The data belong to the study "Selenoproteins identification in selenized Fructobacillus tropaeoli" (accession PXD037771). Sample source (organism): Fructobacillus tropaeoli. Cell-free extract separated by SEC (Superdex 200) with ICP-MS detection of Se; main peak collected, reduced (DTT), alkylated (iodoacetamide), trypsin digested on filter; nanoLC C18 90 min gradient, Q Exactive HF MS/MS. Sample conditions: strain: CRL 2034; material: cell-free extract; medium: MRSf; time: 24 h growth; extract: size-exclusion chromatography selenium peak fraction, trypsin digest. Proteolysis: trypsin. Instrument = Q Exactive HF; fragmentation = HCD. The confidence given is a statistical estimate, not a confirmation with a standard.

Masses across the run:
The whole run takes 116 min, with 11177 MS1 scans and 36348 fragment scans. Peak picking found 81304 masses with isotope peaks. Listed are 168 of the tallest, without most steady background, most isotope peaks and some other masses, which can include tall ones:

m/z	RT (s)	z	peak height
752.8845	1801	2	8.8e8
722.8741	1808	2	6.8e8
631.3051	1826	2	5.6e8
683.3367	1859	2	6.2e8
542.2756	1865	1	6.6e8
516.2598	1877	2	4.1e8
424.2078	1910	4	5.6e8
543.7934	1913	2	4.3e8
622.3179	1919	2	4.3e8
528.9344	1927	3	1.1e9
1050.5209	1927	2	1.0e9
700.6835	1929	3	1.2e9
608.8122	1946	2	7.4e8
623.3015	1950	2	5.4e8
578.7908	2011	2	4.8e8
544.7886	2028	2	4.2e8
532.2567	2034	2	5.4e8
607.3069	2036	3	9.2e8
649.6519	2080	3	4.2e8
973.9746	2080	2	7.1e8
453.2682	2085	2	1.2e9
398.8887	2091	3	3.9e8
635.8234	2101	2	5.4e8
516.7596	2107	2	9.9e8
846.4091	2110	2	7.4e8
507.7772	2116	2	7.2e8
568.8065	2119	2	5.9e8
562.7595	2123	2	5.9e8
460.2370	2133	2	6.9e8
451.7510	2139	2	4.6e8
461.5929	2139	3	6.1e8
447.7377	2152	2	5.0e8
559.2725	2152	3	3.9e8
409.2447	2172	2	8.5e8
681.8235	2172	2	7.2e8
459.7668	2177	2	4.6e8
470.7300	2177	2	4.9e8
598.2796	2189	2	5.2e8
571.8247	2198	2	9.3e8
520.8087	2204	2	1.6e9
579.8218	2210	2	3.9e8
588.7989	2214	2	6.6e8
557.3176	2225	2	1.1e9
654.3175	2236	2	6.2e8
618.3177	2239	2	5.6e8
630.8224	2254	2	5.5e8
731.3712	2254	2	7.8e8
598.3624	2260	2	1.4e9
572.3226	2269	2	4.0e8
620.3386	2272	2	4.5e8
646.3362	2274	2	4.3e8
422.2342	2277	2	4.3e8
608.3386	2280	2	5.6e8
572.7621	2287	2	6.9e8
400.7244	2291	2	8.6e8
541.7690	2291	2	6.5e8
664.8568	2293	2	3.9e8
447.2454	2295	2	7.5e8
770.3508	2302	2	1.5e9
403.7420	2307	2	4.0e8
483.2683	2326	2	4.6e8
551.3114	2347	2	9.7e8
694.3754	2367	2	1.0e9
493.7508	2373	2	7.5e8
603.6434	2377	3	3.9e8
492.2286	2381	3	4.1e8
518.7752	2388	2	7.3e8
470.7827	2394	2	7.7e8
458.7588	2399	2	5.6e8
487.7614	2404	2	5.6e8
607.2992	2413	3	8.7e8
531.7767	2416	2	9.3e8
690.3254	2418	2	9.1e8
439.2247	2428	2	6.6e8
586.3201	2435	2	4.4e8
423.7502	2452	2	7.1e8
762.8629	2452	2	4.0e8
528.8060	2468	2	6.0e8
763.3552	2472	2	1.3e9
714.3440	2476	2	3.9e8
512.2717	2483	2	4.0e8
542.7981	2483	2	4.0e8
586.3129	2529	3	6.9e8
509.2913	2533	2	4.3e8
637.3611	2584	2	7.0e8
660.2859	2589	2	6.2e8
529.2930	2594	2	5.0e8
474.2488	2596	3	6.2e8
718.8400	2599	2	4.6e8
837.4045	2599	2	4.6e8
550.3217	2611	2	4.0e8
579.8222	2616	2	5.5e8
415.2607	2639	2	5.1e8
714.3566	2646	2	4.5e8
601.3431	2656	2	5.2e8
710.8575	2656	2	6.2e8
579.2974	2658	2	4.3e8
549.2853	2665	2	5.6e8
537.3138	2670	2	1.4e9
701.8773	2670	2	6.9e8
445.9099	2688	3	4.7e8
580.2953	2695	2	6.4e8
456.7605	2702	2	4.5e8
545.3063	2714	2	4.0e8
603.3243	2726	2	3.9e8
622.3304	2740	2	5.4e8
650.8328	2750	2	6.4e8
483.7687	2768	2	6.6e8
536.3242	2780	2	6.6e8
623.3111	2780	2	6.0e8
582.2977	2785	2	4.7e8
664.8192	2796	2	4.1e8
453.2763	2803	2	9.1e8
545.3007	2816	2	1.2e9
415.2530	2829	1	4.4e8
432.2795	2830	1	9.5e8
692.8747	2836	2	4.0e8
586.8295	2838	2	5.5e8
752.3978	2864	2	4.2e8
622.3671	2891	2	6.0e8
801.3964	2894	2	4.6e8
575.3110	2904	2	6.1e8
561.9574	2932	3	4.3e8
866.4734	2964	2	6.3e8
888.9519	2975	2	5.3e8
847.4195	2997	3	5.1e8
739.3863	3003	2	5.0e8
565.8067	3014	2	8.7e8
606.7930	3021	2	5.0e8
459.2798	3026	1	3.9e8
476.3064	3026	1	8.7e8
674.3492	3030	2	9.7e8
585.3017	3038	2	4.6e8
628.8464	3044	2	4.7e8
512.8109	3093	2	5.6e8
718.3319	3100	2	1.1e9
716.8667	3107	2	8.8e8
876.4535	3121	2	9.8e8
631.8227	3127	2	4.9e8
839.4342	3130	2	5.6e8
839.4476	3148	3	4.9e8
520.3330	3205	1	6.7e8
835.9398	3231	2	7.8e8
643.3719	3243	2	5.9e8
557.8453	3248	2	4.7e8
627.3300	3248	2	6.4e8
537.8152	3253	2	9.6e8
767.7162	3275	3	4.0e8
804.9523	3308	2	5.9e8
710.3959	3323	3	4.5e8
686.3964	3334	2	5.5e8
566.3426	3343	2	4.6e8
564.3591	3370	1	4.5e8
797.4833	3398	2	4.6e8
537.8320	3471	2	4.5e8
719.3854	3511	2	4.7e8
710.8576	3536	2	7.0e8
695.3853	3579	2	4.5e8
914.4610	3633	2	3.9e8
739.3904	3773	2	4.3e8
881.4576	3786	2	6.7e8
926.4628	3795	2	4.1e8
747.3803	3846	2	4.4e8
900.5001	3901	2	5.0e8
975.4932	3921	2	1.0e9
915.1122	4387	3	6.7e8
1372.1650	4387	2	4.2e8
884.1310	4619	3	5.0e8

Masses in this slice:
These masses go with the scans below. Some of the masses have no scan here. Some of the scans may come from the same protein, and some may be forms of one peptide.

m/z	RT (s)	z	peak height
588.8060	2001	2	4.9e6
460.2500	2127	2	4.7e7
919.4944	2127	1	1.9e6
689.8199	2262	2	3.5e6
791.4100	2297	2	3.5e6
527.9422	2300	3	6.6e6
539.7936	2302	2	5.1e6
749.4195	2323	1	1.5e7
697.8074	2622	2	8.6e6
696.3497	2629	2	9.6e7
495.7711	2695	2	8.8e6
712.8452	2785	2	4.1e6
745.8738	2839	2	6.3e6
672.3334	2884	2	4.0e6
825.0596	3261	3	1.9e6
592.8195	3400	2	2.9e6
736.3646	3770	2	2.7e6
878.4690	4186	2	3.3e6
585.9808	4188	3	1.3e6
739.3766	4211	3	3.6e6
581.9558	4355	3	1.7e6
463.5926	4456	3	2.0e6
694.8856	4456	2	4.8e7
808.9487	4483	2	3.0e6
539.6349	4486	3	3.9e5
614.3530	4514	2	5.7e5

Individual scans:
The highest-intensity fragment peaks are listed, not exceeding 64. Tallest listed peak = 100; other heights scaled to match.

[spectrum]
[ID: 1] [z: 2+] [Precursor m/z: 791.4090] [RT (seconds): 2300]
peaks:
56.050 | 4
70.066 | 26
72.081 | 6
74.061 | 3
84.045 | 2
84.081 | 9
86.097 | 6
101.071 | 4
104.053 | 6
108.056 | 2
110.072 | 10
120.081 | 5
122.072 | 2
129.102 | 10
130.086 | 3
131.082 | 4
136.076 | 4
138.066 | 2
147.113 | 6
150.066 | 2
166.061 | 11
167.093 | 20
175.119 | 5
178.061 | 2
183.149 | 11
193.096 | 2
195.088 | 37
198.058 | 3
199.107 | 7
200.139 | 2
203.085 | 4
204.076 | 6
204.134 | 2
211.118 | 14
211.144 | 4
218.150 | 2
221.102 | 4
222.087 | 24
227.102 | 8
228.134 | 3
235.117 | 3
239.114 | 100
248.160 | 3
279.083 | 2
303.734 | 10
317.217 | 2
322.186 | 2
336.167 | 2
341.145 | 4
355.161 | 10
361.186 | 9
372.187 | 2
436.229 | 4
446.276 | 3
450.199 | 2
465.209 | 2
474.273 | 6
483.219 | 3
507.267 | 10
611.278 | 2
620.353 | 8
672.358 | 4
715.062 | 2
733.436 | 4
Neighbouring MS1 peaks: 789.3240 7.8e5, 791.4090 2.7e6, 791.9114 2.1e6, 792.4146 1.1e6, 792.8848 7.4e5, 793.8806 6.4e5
Likeliest peptide: THPEQQQIIANFR
ID confidence: 99%
From: NhaP-type Na+/H+ or K+/H+ antiporter (NhaP) (R53137_KAKDMLNK_01323, A0ABN9Z0E4)
Annotated peaks: immonium P = 70.066 | a1 = 74.061 | immonium E-H2O = 84.045 | immonium L/I = 86.097 | immonium Q = 101.071 | immonium H = 110.072 | immonium F = 120.081 | y1 = 175.119 | int PE-CO = 199.107 | a2 = 211.118 | b2-H2O = 221.102 | int PE = 227.102 | int HP = 235.117 | b2 = 239.114 | y2 = 322.186 | b3 = 336.167 | int PEQ = 355.161 | y3 = 436.229 | b4 = 465.209 | int PEQQ = 483.219 | y4 = 507.267 | int PEQQQ = 611.278 | y5 = 620.353 | y11^2+ = 672.358 | y6 = 733.436

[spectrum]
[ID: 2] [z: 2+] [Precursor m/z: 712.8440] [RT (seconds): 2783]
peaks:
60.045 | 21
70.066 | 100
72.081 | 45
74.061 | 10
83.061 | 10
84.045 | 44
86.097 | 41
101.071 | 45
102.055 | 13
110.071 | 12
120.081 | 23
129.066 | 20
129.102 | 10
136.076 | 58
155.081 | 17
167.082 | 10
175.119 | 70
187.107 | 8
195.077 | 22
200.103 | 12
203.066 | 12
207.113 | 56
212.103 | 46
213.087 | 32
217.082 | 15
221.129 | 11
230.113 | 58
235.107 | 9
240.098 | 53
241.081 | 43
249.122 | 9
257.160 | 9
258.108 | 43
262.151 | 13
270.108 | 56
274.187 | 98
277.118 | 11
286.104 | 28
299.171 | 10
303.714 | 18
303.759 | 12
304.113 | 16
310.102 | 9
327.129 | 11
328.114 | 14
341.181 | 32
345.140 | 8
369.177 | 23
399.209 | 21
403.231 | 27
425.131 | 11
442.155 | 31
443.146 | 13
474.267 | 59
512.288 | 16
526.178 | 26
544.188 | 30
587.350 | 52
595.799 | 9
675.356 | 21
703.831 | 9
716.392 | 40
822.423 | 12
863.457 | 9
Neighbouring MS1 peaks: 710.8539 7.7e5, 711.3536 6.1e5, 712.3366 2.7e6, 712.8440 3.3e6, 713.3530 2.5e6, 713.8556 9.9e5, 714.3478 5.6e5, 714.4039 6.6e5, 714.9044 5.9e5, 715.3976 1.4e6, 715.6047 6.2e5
Likeliest peptide: QESDTFELAEVR as its M+1 isotope
ID confidence: 99%
From: Acetyltransferase, gnat family (FTRO_0013360, A0A3F3HCF1)
Annotated peaks: immonium S = 60.045 | immonium V = 72.081 | immonium T = 74.061 | immonium E-H2O = 84.045 | immonium L/I = 86.097 | a1 = 101.071 | immonium E = 102.055 | immonium F = 120.081 | y1 = 175.119 | int SD = 203.066 | int ES = 217.082 | int TF-CO = 221.129 | a2 = 230.113 | b2-H2O = 240.098 | b2-NH3 = 241.081 | int TF = 249.122 | y2-NH3 = 257.160 | b2 = 258.108 | y2 = 274.187 | int FE = 277.118 | int SDT-H2O = 286.104 | int SDT = 304.113 | b3-H2O = 327.129 | b3-NH3 = 328.114 | b3 = 345.140 | y3 = 403.231 | b4-H2O = 442.155 | y4 = 474.267 | b5-NH3 = 544.188 | y5 = 587.350 | precursor-NH3^2+ = 703.831 | y6 = 716.392 | y7 = 863.457

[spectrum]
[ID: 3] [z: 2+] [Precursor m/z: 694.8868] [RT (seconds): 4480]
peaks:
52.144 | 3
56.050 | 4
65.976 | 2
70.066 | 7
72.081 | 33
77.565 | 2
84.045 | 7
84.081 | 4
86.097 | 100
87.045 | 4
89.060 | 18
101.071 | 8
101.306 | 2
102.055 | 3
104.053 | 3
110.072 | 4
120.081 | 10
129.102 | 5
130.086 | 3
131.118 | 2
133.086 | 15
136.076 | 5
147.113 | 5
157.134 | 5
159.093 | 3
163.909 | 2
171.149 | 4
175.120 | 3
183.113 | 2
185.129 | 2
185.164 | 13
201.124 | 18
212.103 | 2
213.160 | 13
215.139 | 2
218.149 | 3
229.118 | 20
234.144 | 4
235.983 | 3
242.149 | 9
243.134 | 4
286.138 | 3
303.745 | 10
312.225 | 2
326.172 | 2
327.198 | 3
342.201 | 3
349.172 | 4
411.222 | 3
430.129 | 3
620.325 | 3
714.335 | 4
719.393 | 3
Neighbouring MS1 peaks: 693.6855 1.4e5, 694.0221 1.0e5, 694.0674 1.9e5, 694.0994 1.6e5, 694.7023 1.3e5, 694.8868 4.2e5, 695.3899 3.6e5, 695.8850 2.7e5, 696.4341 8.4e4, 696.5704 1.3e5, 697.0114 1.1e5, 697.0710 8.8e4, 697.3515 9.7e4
Likeliest peptide: DLLQTVVSAIDSK
ID confidence: 99%
From: Ribosomal silencing factor RsfS (rsfS, A0A3F3HBU2)
Annotated peaks: immonium V = 72.081 | immonium Q-NH3 = 84.045 | immonium K-NH3 = 84.081 | immonium L/I = 86.097 | immonium Q = 101.071 | y1-H2O = 129.102 | y1-NH3 = 130.086 | y1 = 147.113 | int AI-CO = 157.134 | int AI = 185.129 | a2 = 201.124 | b2 = 229.118 | y2 = 234.144 | int LQ = 242.149 | b3 = 342.201 | y3 = 349.172 | y6 = 620.325 | y7 = 719.393

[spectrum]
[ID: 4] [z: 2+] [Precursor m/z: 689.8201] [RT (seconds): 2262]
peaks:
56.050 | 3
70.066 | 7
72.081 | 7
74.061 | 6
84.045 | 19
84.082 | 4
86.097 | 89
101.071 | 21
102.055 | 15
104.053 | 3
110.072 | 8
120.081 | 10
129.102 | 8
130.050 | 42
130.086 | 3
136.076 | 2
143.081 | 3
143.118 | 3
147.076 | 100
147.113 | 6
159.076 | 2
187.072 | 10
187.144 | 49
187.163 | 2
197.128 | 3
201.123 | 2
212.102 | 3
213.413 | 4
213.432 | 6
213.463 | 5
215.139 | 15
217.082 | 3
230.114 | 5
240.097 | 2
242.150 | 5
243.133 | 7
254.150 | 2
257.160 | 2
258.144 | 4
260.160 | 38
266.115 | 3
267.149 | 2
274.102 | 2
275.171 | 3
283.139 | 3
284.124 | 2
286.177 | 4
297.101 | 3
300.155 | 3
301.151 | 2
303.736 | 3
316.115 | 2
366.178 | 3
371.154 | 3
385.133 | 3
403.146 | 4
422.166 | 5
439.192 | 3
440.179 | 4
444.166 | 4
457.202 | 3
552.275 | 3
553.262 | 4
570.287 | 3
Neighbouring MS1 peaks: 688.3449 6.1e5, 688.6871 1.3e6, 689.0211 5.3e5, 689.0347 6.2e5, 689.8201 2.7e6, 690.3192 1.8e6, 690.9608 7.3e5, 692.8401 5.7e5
Likeliest peptide: QTASSIESEGELQ
ID confidence: 40%
From: N5-carboxyaminoimidazole ribonucleotide mutase (purE, A0A3F3H1G8), if the peptide is right
Annotated peaks: immonium T = 74.061 | immonium E-H2O = 84.045 | immonium L/I = 86.097 | a1 = 101.071 | immonium E = 102.055 | y1-NH3 = 130.050 | y1 = 147.076 | int AS = 159.076 | int EG = 187.072 | int SI = 201.123 | b2-H2O = 212.102 | int ES = 217.082 | b2 = 230.114 | y2-H2O = 242.150 | y2-NH3 = 243.133 | y2 = 260.160 | int SEG = 274.102 | b3-H2O = 283.139 | b3-NH3 = 284.124 | int GEL = 300.155 | b3 = 301.151 | int EGE = 316.115 | b4-NH3 = 371.154 | int ESEG = 403.146 | b5-H2O = 457.202 | b6-H2O = 570.287

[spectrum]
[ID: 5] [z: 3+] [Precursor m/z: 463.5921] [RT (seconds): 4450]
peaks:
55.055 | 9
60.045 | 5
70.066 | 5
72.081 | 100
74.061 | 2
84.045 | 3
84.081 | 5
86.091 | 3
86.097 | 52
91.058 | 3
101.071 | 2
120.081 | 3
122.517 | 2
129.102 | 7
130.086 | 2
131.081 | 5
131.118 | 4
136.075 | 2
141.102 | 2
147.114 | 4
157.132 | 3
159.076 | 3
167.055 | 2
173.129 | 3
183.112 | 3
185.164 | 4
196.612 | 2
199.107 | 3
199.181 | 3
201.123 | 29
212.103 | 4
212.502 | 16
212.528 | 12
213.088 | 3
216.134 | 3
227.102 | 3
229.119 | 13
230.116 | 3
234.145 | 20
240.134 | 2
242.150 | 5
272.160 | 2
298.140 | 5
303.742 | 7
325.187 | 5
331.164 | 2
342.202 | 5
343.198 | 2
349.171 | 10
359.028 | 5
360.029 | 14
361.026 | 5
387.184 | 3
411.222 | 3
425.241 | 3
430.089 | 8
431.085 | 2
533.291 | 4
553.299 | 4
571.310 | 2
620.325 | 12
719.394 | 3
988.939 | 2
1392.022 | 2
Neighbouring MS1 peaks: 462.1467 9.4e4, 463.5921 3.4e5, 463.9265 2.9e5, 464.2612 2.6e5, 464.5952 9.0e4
Same neutral mass as scan 3, at another charge. The peaks in common include that scan's b2, b3, y1, y2, y3, y6 and y7.
Likeliest peptide: DLLQTVVSAIDSK
ID confidence: 99%
From: Ribosomal silencing factor RsfS (rsfS, A0A3F3HBU2)
Annotated peaks: immonium S = 60.045 | immonium V = 72.081 | y1^2+ = 74.061 | immonium Q-NH3 = 84.045 | immonium K-NH3 = 84.081 | immonium L/I = 86.097 | immonium Q = 101.071 | y1-H2O = 129.102 | y1-NH3 = 130.086 | int SA-CO = 131.081 | y1 = 147.114 | int SA = 159.076 | a2 = 201.123 | int QT-H2O = 212.103 | y2-H2O = 216.134 | b2 = 229.119 | int QT = 230.116 | y2 = 234.145 | int LQ = 242.150 | int SAI = 272.160 | int LQT-H2O = 325.187 | y3-H2O = 331.164 | b3 = 342.202 | int LQT = 343.198 | y3 = 349.171 | y5 = 533.291 | b5-H2O = 553.299 | b5 = 571.310 | y6 = 620.325 | y7 = 719.394

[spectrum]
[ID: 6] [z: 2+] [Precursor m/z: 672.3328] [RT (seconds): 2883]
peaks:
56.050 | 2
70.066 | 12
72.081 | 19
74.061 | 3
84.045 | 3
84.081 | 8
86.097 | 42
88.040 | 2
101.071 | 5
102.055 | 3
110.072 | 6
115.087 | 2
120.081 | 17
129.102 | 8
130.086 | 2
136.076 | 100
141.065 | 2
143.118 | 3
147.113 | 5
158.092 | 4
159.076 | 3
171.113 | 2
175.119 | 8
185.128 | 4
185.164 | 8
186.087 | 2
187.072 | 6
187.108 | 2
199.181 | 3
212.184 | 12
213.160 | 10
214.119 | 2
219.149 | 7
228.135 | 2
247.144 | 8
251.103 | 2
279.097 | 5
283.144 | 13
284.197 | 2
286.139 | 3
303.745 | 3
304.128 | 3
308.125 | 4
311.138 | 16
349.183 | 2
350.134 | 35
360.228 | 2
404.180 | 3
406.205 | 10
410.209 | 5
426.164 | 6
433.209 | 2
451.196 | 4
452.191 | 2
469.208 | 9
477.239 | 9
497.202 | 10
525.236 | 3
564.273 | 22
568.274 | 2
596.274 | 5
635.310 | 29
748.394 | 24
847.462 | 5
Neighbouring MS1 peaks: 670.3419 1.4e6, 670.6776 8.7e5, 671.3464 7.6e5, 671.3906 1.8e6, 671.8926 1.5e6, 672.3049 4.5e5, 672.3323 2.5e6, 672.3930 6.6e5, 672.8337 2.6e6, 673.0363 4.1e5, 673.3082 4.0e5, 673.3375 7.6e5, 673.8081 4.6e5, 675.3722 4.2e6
Likeliest peptide: ADYFVIASAGSSR
ID confidence: 99%
From: Ribosomal silencing factor RsfS (rsfS, A0A3F3HBU2)
Annotated peaks: immonium V = 72.081 | immonium L/I = 86.097 | immonium D = 88.040 | immonium F = 120.081 | immonium Y = 136.076 | y1-NH3 = 158.092 | a2 = 159.076 | y1 = 175.119 | int IA = 185.128 | int VI-CO = 185.164 | b2 = 187.072 | int VI = 213.160 | int FV-CO = 219.149 | int FV = 247.144 | int DY-CO = 251.103 | int DY = 279.097 | int YF-CO = 283.144 | int VIA = 284.197 | int YF = 311.138 | y3 = 349.183 | b3 = 350.134 | int FVI = 360.228 | y4 = 406.205 | int YFV = 410.209 | int DYF = 426.164 | a4 = 469.208 | y5 = 477.239 | b4 = 497.202 | int DYFV = 525.236 | y6 = 564.273 | a5 = 568.274 | b5 = 596.274 | y7 = 635.310 | y8 = 748.394 | y9 = 847.462

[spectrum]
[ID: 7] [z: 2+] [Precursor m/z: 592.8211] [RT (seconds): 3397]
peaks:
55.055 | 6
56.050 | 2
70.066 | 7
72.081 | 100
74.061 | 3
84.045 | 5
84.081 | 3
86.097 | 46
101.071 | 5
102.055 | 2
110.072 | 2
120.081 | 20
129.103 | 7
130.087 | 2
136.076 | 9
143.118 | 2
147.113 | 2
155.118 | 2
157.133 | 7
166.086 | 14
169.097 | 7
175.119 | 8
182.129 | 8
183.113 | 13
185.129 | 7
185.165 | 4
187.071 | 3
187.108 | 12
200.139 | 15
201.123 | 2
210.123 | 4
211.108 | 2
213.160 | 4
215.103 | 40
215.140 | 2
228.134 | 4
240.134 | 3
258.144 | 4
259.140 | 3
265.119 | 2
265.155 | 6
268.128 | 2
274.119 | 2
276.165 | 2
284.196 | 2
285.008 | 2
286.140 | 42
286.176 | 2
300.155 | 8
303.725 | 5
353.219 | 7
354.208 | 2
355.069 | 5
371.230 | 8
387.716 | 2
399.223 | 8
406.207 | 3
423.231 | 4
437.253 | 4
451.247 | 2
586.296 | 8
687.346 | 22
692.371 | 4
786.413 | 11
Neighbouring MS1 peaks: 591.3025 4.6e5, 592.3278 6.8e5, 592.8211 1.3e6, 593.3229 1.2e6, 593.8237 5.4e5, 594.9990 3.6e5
Likeliest peptide: VDALVTYFTR
ID confidence: 99%
From: Integral membrane protein (FTRO_0031430, A0A3F3GYT3)
Annotated peaks: immonium V = 72.081 | immonium T = 74.061 | immonium L/I = 86.097 | immonium F = 120.081 | immonium Y = 136.076 | int AL-CO = 157.133 | y1 = 175.119 | int VT-H2O = 183.113 | int AL = 185.129 | int LV-CO = 185.165 | int DA = 187.071 | a2 = 187.108 | int VT = 201.123 | int LV = 213.160 | b2 = 215.103 | a3 = 258.144 | y2-NH3 = 259.140 | int TY = 265.119 | b3-H2O = 268.128 | y2 = 276.165 | int ALV = 284.196 | b3 = 286.140 | int DAL = 300.155 | a4 = 371.230 | b4 = 399.223 | y3-NH3 = 406.207 | y3 = 423.231 | y4 = 586.296 | y5 = 687.346 | y6 = 786.413

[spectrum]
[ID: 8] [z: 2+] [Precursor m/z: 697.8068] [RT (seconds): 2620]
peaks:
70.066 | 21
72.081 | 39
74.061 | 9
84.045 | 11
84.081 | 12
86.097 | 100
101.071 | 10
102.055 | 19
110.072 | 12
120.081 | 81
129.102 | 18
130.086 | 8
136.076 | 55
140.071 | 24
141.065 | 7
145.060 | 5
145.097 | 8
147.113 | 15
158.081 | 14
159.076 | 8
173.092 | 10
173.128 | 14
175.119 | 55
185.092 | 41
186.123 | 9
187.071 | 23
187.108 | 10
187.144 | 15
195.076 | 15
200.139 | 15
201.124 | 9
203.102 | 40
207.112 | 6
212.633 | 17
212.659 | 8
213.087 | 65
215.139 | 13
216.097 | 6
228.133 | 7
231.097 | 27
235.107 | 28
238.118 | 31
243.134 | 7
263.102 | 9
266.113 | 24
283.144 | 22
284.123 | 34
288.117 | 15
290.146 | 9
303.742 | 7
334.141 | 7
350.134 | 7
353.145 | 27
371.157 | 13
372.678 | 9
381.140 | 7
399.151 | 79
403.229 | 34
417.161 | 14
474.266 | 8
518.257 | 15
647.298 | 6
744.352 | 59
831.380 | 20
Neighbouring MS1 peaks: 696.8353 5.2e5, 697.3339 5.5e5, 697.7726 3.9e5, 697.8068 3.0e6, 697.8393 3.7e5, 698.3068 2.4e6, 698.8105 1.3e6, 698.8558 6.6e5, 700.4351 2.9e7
Likeliest peptide: ETADFSPEDLDR
ID confidence: 99%
From: NhaP-type Na+/H+ or K+/H+ antiporter (NhaP) (R53137_KAKDMLNK_01323, A0ABN9Z0E4)
Annotated peaks: immonium P = 70.066 | immonium T = 74.061 | immonium E-H2O = 84.045 | immonium L/I = 86.097 | a1 = 102.055 | immonium F = 120.081 | int TA-CO = 145.097 | int AD-CO = 159.076 | int TA = 173.092 | y1 = 175.119 | int SP = 185.092 | int AD = 187.071 | a2 = 203.102 | int FS-CO = 207.112 | b2-H2O = 213.087 | b2 = 231.097 | int FS = 235.107 | int DF = 263.102 | b3-H2O = 284.123 | int TAD = 288.117 | y2 = 290.146 | int ADF = 334.141 | int DFS = 350.134 | y6^2+ = 372.678 | b4-H2O = 399.151 | y3 = 403.229 | b4 = 417.161 | y4 = 518.257 | y5 = 647.298 | y6 = 744.352 | y7 = 831.380

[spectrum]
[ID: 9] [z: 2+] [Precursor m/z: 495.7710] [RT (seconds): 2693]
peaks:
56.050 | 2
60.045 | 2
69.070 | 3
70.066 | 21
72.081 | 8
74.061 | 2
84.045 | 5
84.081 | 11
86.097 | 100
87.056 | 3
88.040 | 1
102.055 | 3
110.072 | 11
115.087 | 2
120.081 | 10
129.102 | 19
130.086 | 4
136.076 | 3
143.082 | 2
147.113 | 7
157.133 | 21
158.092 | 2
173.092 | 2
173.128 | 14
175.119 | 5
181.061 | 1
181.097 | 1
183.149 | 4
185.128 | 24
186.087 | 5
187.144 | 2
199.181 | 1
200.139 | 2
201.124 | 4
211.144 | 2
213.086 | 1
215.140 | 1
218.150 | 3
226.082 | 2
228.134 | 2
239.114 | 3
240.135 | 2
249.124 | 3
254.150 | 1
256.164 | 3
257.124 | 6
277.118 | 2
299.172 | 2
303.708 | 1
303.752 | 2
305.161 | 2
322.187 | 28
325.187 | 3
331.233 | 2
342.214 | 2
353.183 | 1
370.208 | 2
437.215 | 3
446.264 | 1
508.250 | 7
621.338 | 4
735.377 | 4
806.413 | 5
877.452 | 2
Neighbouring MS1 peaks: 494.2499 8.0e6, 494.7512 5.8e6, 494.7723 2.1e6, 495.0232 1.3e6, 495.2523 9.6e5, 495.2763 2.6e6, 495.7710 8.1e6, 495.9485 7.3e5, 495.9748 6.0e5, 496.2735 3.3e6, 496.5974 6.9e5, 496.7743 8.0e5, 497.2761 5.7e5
Likeliest peptide: IAANLADFR
ID confidence: 99%
From: N5-carboxyaminoimidazole ribonucleotide mutase (purE, A0A3F3H1G8)
Annotated peaks: immonium L/I = 86.097 | immonium N = 87.056 | immonium D = 88.040 | int AA-CO = 115.087 | immonium F = 120.081 | int AA = 143.082 | a2 = 157.133 | y1-NH3 = 158.092 | y1 = 175.119 | b2 = 185.128 | int AN = 186.087 | int NL-CO = 200.139 | int NL = 228.134 | b3 = 256.164 | int AAN = 257.124 | int ANL = 299.172 | y2-NH3 = 305.161 | y2 = 322.187 | a4 = 342.214 | b4-NH3 = 353.183 | b4 = 370.208 | y3 = 437.215 | y4 = 508.250 | y5 = 621.338 | y6 = 735.377 | y7 = 806.413 | y8 = 877.452

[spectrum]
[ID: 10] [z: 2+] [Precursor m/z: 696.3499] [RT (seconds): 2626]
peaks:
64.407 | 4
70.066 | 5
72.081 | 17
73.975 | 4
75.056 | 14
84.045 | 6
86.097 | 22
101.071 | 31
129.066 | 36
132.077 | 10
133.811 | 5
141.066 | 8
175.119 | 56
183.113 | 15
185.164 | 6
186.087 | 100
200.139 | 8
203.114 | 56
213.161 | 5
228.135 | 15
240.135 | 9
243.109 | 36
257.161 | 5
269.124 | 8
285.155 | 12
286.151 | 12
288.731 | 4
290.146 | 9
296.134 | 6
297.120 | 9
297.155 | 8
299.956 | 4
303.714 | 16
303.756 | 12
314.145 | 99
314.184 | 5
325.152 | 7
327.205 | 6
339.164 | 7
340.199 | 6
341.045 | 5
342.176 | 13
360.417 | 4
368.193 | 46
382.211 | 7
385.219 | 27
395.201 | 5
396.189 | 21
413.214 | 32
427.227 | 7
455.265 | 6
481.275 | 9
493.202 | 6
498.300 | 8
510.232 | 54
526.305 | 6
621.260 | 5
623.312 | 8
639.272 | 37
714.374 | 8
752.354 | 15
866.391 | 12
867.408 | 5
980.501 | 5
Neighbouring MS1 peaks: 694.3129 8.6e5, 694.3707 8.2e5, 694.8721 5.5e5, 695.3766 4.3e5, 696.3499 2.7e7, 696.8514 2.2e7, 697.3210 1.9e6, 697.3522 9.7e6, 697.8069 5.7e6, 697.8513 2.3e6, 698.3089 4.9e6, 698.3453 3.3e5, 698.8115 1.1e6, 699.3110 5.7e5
Likeliest peptide: AGGQVLNIEGYDR
ID confidence: 99%
From: Ribosomal silencing factor RsfS (rsfS, A0A3F3HBU2)
Annotated peaks: immonium V = 72.081 | immonium E-H2O = 84.045 | immonium L/I = 86.097 | a2 = 101.071 | b2 = 129.066 | y1 = 175.119 | int VL-CO = 185.164 | b3 = 186.087 | int QV-CO = 200.139 | int VL = 213.161 | int QV = 228.135 | int GGQ = 243.109 | int GQV = 285.155 | a4 = 286.151 | y2 = 290.146 | b4-H2O = 296.134 | b4-NH3 = 297.120 | b4 = 314.145 | int VLN = 327.205 | int GGQV = 342.176 | a5 = 385.219 | b5-H2O = 395.201 | b5-NH3 = 396.189 | b5 = 413.214 | y4-NH3 = 493.202 | y4 = 510.232 | y5-H2O = 621.260 | b7-NH3 = 623.312 | y5 = 639.272 | y6 = 752.354 | y7 = 866.391

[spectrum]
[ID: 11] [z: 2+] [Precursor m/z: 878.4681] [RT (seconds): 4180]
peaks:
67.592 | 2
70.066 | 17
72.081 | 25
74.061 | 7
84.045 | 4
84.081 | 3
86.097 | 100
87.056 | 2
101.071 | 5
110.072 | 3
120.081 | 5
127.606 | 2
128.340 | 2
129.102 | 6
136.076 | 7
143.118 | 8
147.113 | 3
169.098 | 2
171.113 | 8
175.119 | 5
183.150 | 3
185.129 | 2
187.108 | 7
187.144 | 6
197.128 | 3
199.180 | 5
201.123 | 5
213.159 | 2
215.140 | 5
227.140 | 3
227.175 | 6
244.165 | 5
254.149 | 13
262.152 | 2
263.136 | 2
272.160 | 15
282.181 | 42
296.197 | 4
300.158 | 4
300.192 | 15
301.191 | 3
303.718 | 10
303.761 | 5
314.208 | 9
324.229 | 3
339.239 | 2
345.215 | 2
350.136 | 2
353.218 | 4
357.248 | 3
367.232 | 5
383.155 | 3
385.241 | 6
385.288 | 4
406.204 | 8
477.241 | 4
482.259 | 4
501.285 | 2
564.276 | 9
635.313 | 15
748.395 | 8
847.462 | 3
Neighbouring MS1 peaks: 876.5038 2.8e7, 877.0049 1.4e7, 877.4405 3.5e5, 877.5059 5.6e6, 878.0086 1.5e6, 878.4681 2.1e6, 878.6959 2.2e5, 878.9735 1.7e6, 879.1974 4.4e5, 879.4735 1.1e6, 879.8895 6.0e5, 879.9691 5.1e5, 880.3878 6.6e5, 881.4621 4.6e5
Compared with scan 6, the neutral mass is about 412.27 Da heavier. Recurring here: scan 6's y1, y4, y5, y6, y7, y8 and y9.
Likeliest peptide: VSLLADYFVIASAGSSR
ID confidence: 99%
From: Ribosomal silencing factor RsfS (rsfS, A0A3F3HBU2)
Annotated peaks: immonium V = 72.081 | immonium L/I = 86.097 | immonium F = 120.081 | immonium Y = 136.076 | b2-H2O = 169.098 | y1 = 175.119 | int LA = 185.129 | b2 = 187.108 | int LL-CO = 199.180 | int SL = 201.123 | int VI = 213.159 | int LL = 227.175 | int IAS-H2O = 254.149 | y2 = 262.152 | int IAS = 272.160 | b3-H2O = 282.181 | int SLL-H2O = 296.197 | int LAD = 300.158 | b3 = 300.192 | int SLL = 314.208 | int ADY = 350.136 | int SLLA = 385.241 | y4 = 406.204 | y5 = 477.241 | y6 = 564.276 | y7 = 635.313 | y8 = 748.395 | y9 = 847.462

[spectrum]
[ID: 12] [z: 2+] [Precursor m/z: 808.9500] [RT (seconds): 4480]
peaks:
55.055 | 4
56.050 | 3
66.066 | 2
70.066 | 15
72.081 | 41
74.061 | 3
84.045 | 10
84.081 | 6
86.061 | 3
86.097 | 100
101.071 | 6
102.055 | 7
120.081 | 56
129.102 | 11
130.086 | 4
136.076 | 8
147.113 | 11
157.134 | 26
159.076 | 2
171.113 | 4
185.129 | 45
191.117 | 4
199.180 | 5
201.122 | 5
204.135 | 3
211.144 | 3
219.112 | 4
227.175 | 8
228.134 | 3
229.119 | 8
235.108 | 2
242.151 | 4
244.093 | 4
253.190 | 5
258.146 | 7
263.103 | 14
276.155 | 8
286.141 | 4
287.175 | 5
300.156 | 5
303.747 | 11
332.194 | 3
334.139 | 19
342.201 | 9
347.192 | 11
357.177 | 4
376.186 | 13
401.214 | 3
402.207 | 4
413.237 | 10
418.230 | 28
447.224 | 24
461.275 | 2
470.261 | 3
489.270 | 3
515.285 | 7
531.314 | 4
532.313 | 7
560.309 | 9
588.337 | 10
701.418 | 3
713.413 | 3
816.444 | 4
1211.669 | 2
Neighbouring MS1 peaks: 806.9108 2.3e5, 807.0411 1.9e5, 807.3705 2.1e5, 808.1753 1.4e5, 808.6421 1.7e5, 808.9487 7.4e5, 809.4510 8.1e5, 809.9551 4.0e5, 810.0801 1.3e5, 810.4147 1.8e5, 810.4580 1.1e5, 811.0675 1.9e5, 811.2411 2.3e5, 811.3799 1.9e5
Likeliest peptide: LAFDLLQDLGIAAEK
ID confidence: 99%
From: N5-carboxyaminoimidazole ribonucleotide mutase (purE, A0A3F3H1G8)
Annotated peaks: immonium E-H2O = 84.045 | immonium K-NH3 = 84.081 | immonium L/I = 86.097 | immonium Q = 101.071 | immonium E = 102.055 | immonium F = 120.081 | y1-H2O = 129.102 | y1-NH3 = 130.086 | y1 = 147.113 | a2 = 157.134 | int LG = 171.113 | b2 = 185.129 | int AF-CO = 191.117 | int LL-CO = 199.180 | int DL-CO = 201.122 | int AF = 219.112 | int LL = 227.175 | int DL = 229.119 | int FD-CO = 235.108 | int LQ = 242.151 | int QD = 244.093 | y2-H2O = 258.146 | int FD = 263.103 | y2 = 276.155 | int DLG = 286.141 | b3 = 332.194 | int AFD = 334.139 | int DLL = 342.201 | y3 = 347.192 | int LQD = 357.177 | int FDL = 376.186 | y4 = 418.230 | b4 = 447.224 | int DLLQ = 470.261 | int FDLL = 489.270 | y5 = 531.314 | a5 = 532.313 | b5 = 560.309 | y6 = 588.337 | y7 = 701.418 | y8 = 816.444

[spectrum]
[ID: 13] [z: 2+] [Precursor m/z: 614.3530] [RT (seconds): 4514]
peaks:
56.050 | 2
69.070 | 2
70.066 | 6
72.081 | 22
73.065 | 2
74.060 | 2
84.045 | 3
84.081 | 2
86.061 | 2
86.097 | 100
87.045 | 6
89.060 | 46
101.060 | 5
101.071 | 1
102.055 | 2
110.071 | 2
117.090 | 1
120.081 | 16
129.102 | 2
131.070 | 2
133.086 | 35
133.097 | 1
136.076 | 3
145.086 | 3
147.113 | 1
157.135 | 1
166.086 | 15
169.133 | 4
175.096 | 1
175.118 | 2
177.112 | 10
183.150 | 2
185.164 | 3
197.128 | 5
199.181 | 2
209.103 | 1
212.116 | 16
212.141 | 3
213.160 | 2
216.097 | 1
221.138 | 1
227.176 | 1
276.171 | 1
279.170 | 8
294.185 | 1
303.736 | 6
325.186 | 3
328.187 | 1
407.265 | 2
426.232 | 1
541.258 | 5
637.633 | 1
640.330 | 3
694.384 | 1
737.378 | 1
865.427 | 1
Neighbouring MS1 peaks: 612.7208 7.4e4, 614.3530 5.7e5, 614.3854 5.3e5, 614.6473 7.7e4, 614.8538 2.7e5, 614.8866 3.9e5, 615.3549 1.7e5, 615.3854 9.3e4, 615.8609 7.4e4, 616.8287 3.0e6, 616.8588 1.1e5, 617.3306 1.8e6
Likeliest peptide: unidentified

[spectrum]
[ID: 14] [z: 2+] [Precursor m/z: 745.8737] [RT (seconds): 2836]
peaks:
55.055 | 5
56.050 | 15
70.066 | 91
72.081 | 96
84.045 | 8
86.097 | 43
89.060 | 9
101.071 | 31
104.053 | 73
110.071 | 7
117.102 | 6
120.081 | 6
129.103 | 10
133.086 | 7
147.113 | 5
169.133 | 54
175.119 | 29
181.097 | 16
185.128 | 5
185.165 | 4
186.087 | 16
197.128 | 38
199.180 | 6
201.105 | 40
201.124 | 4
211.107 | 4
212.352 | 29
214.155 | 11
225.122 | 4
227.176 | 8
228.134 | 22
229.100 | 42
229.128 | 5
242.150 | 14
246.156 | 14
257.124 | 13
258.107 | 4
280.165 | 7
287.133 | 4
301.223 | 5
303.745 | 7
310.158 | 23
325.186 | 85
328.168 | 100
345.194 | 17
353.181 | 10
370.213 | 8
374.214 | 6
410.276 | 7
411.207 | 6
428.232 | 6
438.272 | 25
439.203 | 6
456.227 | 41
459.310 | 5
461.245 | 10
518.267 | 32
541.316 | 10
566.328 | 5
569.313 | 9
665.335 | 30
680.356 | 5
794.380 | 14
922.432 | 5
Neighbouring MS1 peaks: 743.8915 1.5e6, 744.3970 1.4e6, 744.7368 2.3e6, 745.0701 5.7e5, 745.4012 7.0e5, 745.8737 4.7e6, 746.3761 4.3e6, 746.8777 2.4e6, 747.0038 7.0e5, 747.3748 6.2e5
Likeliest peptide: MPVQLQEFGSQAR
ID confidence: 99%
From: N5-carboxyaminoimidazole ribonucleotide mutase (purE, A0A3F3H1G8)
Annotated peaks: immonium P = 70.066 | immonium V = 72.081 | immonium E-H2O = 84.045 | immonium L/I = 86.097 | immonium Q = 101.071 | immonium M = 104.053 | immonium F = 120.081 | int PV-CO = 169.133 | y1 = 175.119 | int PV = 197.128 | a2 = 201.105 | int QL-CO = 214.155 | int VQ = 228.134 | b2 = 229.100 | y2-NH3 = 229.128 | int QL = 242.150 | y2 = 246.156 | int QE = 258.107 | int SQA = 287.133 | b3-H2O = 310.158 | int PVQ = 325.186 | b3 = 328.168 | y3 = 374.214 | a4 = 428.232 | int PVQL = 438.272 | b4-NH3 = 439.203 | b4 = 456.227 | y4 = 461.245 | y5 = 518.267 | a5 = 541.316 | int PVQLQ = 566.328 | b5 = 569.313 | y6 = 665.335 | y12^2+ = 680.356 | y7 = 794.380 | y8 = 922.432

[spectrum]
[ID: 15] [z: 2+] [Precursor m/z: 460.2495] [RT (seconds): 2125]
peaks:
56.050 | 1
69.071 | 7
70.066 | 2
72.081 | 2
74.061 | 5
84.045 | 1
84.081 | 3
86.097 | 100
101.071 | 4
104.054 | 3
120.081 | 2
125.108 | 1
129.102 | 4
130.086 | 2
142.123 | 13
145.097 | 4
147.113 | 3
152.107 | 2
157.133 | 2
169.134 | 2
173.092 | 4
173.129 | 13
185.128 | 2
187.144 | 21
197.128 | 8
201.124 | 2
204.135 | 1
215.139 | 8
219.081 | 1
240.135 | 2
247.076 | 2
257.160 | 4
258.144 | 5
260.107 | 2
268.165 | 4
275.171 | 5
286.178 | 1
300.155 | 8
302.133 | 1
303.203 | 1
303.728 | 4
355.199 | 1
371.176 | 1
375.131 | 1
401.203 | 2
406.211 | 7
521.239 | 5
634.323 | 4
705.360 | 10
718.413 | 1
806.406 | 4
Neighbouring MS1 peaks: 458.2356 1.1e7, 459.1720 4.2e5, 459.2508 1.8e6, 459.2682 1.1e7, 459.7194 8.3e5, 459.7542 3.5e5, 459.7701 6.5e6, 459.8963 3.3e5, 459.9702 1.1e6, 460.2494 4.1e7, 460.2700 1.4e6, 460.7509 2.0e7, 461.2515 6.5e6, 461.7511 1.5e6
Likeliest peptide: ITALDMQK
ID confidence: 99%
From: Ribosomal silencing factor RsfS (rsfS, A0A3F3HBU2)
Annotated peaks: immonium T = 74.061 | immonium Q-NH3 = 84.045 | immonium K-NH3 = 84.081 | immonium L/I = 86.097 | immonium Q = 101.071 | immonium M = 104.054 | y1-H2O = 129.102 | y1-NH3 = 130.086 | int TA-CO = 145.097 | y1 = 147.113 | int AL-CO = 157.133 | int TA = 173.092 | int AL = 185.128 | a2 = 187.144 | b2-H2O = 197.128 | b2 = 215.139 | int DM-CO = 219.081 | int DM = 247.076 | y2-H2O = 257.160 | y2-NH3 = 258.144 | int MQ = 260.107 | b3-H2O = 268.165 | y2 = 275.171 | b3 = 286.178 | int ALD = 300.155 | int DMQ = 375.131 | int TALD = 401.203 | y3 = 406.211 | y4 = 521.239 | y5 = 634.323 | y6 = 705.360 | y7 = 806.406

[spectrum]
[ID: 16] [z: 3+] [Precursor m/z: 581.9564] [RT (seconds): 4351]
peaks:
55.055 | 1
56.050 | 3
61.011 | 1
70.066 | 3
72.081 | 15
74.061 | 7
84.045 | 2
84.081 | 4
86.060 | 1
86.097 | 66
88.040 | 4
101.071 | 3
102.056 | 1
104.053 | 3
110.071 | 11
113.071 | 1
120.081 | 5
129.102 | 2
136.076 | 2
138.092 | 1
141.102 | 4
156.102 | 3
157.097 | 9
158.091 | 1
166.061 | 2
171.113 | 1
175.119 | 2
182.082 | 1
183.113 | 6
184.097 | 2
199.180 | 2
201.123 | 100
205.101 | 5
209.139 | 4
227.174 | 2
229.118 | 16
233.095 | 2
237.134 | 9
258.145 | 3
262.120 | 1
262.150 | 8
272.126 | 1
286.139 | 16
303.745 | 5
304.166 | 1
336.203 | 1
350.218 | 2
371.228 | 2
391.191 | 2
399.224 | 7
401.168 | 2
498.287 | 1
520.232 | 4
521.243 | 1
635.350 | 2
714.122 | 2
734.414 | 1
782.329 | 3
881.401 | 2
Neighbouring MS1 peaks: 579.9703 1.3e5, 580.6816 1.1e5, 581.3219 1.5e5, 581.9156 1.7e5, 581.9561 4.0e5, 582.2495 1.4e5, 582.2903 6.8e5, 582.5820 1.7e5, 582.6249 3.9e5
Likeliest peptide: DLGDIIVHVFDEESR
ID confidence: 99%
From: Ribosomal silencing factor RsfS (rsfS, A0A3F3HBU2)
Annotated peaks: immonium V = 72.081 | immonium E-H2O = 84.045 | immonium L/I = 86.097 | a1 = 88.040 | immonium E = 102.056 | immonium H = 110.071 | immonium F = 120.081 | y1-NH3 = 158.091 | int LG = 171.113 | y1 = 175.119 | int II-CO = 199.180 | a2 = 201.123 | int VH-CO = 209.139 | int II = 227.174 | b2 = 229.118 | int VH = 237.134 | a3 = 258.145 | y2 = 262.150 | b3 = 286.139 | int VHV = 336.203 | int IVH = 350.218 | y3 = 391.191 | int LGDI = 399.224 | b4 = 401.168 | y4 = 520.232 | y6 = 782.329 | y7 = 881.401

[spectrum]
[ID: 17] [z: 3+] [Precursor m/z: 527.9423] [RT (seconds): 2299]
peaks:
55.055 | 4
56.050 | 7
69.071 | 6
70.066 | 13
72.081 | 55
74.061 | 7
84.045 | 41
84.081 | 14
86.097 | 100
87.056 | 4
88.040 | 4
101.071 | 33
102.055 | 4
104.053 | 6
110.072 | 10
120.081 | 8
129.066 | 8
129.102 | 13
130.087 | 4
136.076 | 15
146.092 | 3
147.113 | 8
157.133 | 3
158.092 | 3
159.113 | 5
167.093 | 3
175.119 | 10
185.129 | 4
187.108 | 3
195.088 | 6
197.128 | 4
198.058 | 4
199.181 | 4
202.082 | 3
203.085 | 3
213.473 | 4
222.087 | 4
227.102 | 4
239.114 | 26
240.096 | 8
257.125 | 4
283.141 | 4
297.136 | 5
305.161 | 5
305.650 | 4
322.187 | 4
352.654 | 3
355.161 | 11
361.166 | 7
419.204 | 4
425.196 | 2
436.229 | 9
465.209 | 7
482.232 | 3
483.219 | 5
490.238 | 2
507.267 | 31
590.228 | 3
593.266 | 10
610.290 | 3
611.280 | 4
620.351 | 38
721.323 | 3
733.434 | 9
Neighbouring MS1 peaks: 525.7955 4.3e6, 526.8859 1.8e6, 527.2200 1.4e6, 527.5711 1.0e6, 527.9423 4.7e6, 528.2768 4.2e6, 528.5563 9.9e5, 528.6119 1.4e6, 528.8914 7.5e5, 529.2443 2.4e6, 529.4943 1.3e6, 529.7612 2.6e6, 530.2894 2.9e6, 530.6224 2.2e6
The same neutral mass as scan 1, in a different charge state and at about the same time. The peaks in common include scan 1's b2, b4, y1, y2, y3, y4, y5 and y6.
Likeliest peptide: THPEQQQIIANFR
ID confidence: 99%
From: NhaP-type Na+/H+ or K+/H+ antiporter (NhaP) (R53137_KAKDMLNK_01323, A0ABN9Z0E4)
Annotated peaks: immonium P = 70.066 | a1 = 74.061 | immonium E-H2O = 84.045 | immonium L/I = 86.097 | immonium N = 87.056 | immonium Q = 101.071 | immonium E = 102.055 | immonium H = 110.072 | immonium F = 120.081 | int IA-CO = 157.133 | y1-NH3 = 158.092 | y1 = 175.119 | int IA = 185.129 | int PE = 227.102 | b2 = 239.114 | int QQ = 257.125 | b5^2+ = 297.136 | y2-NH3 = 305.161 | y2 = 322.187 | b6-NH3^2+ = 352.654 | int PEQ = 355.161 | b6^2+ = 361.166 | y3-NH3 = 419.204 | b7^2+ = 425.196 | y3 = 436.229 | b4 = 465.209 | int PEQQ = 483.219 | y4-NH3 = 490.238 | y4 = 507.267 | b5 = 593.266 | int PEQQQ = 611.280 | y5 = 620.351 | b6 = 721.323 | y6 = 733.434

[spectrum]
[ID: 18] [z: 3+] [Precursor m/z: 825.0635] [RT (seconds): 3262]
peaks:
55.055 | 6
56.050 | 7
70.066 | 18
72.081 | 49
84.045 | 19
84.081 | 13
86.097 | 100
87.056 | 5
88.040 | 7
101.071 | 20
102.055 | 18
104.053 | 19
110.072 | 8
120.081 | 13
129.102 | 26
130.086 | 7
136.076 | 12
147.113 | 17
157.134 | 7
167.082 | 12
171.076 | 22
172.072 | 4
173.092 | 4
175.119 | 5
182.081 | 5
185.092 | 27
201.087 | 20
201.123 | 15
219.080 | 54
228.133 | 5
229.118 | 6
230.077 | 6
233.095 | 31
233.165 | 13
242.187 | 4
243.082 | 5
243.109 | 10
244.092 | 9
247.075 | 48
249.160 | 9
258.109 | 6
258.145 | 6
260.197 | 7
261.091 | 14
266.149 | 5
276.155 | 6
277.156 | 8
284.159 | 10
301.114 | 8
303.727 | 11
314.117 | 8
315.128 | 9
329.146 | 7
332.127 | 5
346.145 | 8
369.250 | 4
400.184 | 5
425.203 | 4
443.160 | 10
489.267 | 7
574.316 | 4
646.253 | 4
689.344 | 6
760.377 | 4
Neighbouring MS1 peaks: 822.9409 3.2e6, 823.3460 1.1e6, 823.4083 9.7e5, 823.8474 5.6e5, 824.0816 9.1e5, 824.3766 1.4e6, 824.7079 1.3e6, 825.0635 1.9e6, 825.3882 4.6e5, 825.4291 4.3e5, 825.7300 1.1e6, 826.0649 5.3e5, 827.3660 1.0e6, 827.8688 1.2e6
Likeliest peptide: no reliable match

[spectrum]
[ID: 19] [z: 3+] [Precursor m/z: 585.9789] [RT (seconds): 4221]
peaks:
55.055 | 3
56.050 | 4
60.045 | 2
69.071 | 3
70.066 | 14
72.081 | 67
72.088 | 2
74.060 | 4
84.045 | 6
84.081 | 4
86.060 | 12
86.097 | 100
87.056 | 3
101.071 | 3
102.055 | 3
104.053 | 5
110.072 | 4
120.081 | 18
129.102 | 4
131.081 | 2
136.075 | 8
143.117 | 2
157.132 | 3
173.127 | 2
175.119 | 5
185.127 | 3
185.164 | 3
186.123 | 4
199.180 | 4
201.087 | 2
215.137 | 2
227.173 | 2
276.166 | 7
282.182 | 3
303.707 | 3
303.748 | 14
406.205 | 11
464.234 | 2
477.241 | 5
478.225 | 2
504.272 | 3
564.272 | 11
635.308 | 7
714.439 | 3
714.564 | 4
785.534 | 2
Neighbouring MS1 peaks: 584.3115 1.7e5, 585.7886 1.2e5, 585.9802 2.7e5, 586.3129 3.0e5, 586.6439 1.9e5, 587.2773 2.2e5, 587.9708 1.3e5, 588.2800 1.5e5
Same neutral mass as scan 11, in a different charge state. Shared peaks include scan 11's y1, y4, y5, y6 and y7.
Likeliest peptide: VSLLADYFVIASAGSSR
ID confidence: 90%
From: Ribosomal silencing factor RsfS (rsfS, A0A3F3HBU2)
Annotated peaks: immonium S = 60.045 | immonium V = 72.081 | immonium L/I = 86.097 | immonium F = 120.081 | immonium Y = 136.075 | int LA-CO = 157.132 | y1 = 175.119 | int LA = 185.127 | int LL-CO = 199.180 | int LL = 227.173 | b3-H2O = 282.182 | y4 = 406.205 | y5 = 477.241 | y6 = 564.272 | y7 = 635.308

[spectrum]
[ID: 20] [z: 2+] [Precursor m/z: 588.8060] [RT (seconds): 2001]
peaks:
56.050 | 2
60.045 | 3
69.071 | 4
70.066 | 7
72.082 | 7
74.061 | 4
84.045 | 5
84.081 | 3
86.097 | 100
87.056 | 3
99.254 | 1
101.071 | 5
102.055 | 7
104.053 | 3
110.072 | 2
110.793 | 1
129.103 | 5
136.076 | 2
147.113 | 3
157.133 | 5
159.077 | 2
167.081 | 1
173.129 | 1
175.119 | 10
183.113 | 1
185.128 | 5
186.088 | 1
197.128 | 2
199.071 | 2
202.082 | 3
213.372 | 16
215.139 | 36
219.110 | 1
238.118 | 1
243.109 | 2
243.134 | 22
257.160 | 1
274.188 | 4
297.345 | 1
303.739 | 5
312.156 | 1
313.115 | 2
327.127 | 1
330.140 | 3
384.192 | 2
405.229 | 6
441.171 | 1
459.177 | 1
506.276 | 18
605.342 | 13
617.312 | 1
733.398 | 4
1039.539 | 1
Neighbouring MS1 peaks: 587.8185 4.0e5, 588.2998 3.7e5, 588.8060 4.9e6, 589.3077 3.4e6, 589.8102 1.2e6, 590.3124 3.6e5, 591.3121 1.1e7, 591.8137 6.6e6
Likeliest peptide: IESNQVTMVR
ID confidence: 99%
From: Pyridoxamine 5'-phosphate oxidase-like domain-containing protein (FTRO_0050490, A0A3F3H1X9)
Annotated peaks: immonium S = 60.045 | immonium V = 72.082 | immonium T = 74.061 | immonium E-H2O = 84.045 | immonium L/I = 86.097 | immonium N = 87.056 | immonium Q = 101.071 | immonium E = 102.055 | immonium M = 104.053 | y1 = 175.119 | int SN = 202.082 | a2 = 215.139 | int NQ = 243.109 | b2 = 243.134 | y2-NH3 = 257.160 | y2 = 274.188 | b3-H2O = 312.156 | int SNQ = 330.140 | y3 = 405.229 | y4 = 506.276 | y5 = 605.342 | y6 = 733.398

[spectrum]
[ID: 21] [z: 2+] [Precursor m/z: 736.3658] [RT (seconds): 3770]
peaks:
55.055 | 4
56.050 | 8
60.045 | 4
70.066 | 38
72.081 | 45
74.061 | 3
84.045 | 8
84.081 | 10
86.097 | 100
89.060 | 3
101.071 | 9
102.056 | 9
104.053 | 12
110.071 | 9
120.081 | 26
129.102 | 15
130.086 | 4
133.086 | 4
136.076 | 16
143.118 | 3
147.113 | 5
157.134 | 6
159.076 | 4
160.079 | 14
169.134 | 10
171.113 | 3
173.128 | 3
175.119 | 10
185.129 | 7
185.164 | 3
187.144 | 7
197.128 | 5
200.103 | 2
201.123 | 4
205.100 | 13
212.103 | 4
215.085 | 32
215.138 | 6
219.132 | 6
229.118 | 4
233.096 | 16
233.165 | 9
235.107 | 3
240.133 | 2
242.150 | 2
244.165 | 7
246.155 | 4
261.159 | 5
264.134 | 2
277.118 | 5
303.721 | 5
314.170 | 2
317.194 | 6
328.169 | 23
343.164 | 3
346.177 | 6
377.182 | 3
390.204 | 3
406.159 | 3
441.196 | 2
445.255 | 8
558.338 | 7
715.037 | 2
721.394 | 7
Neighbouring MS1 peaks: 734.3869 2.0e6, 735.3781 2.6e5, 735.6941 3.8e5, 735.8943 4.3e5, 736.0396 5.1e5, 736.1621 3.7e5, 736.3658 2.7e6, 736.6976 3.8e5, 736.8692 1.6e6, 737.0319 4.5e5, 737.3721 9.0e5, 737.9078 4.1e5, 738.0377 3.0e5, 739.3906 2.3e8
Likeliest peptide: MTLFEEYIQAAR
ID confidence: 99%
From: Pyridoxamine 5'-phosphate oxidase-like domain-containing protein (FTRO_0050490, A0A3F3H1X9)
Annotated peaks: immonium T = 74.061 | immonium E-H2O = 84.045 | immonium L/I = 86.097 | immonium Q = 101.071 | immonium E = 102.056 | immonium M = 104.053 | immonium F = 120.081 | immonium Y = 136.076 | y1 = 175.119 | int TL-CO = 187.144 | int TL-H2O = 197.128 | int QA = 200.103 | a2 = 205.100 | b2-H2O = 215.085 | int TL = 215.138 | b2 = 233.096 | int LF-CO = 233.165 | int IQ = 242.150 | y2 = 246.155 | int LF = 261.159 | int FE = 277.118 | y3 = 317.194 | b3-H2O = 328.169 | b3 = 346.177 | int LFE = 390.204 | int FEE = 406.159 | y4 = 445.255 | y5 = 558.338 | y6 = 721.394

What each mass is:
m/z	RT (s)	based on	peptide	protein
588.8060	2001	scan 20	IESNQVTMVR	Pyridoxamine 5'-phosphate oxidase-like domain-containing protein (A0A3F3H1X9)
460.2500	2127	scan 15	ITALDMQK	rsfS
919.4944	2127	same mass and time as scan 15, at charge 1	ITALDMQK	rsfS
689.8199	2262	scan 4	QTASSIESEGELQ (only a guess)	purE, if the peptide is right
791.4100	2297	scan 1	THPEQQQIIANFR	NhaP-type Na+/H+ or K+/H+ antiporter (NhaP) (A0ABN9Z0E4)
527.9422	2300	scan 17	THPEQQQIIANFR	NhaP-type Na+/H+ or K+/H+ antiporter (NhaP) (A0ABN9Z0E4)
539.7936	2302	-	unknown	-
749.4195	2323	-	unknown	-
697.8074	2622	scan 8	ETADFSPEDLDR	NhaP-type Na+/H+ or K+/H+ antiporter (NhaP) (A0ABN9Z0E4)
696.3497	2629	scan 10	AGGQVLNIEGYDR	rsfS
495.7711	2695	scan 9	IAANLADFR	purE
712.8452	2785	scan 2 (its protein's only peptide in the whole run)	QESDTFELAEVR as its M+1 isotope	Acetyltransferase, gnat family (A0A3F3HCF1) (rests on one peptide)
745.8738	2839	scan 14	MPVQLQEFGSQAR	purE
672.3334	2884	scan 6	ADYFVIASAGSSR	rsfS
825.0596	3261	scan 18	unknown	-
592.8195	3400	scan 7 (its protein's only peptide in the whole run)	VDALVTYFTR	Integral membrane protein (A0A3F3GYT3) (rests on one peptide)
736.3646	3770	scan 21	MTLFEEYIQAAR	Pyridoxamine 5'-phosphate oxidase-like domain-containing protein (A0A3F3H1X9)
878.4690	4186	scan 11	VSLLADYFVIASAGSSR	rsfS
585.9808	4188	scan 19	VSLLADYFVIASAGSSR	rsfS
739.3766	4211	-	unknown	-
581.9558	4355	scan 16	DLGDIIVHVFDEESR	rsfS
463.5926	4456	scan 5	DLLQTVVSAIDSK	rsfS
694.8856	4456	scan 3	DLLQTVVSAIDSK	rsfS
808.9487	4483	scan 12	LAFDLLQDLGIAAEK	purE
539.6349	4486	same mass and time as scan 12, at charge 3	LAFDLLQDLGIAAEK	purE
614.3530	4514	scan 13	unknown	-

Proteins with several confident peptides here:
- Scans 1, 8 and 17: 2 peptides of NhaP-type Na+/H+ or K+/H+ antiporter (NhaP) (R53137_KAKDMLNK_01323, A0ABN9Z0E4). These scans cover residues 415-426 and 564-576 of its 692 residues.
- Scans 3, 5, 6, 10, 11, 15, 16 and 19: 6 peptides of Ribosomal silencing factor RsfS (rsfS, A0A3F3HBU2). These scans cover residues 8-20, 25-49, 65-77 and 84-98 of its 124 residues.
- Scans 9, 12 and 14: 3 peptides of N5-carboxyaminoimidazole ribonucleotide mutase (purE, A0A3F3H1G8). These scans cover residues 20-34, 42-54 and 139-147 of its 162 residues. Scan 4 may belong here too.
- Scans 20 and 21: 2 peptides of Pyridoxamine 5'-phosphate oxidase-like domain-containing protein (FTRO_0050490, A0A3F3H1X9). These scans cover residues 1-12 and 75-84 of its 135 residues.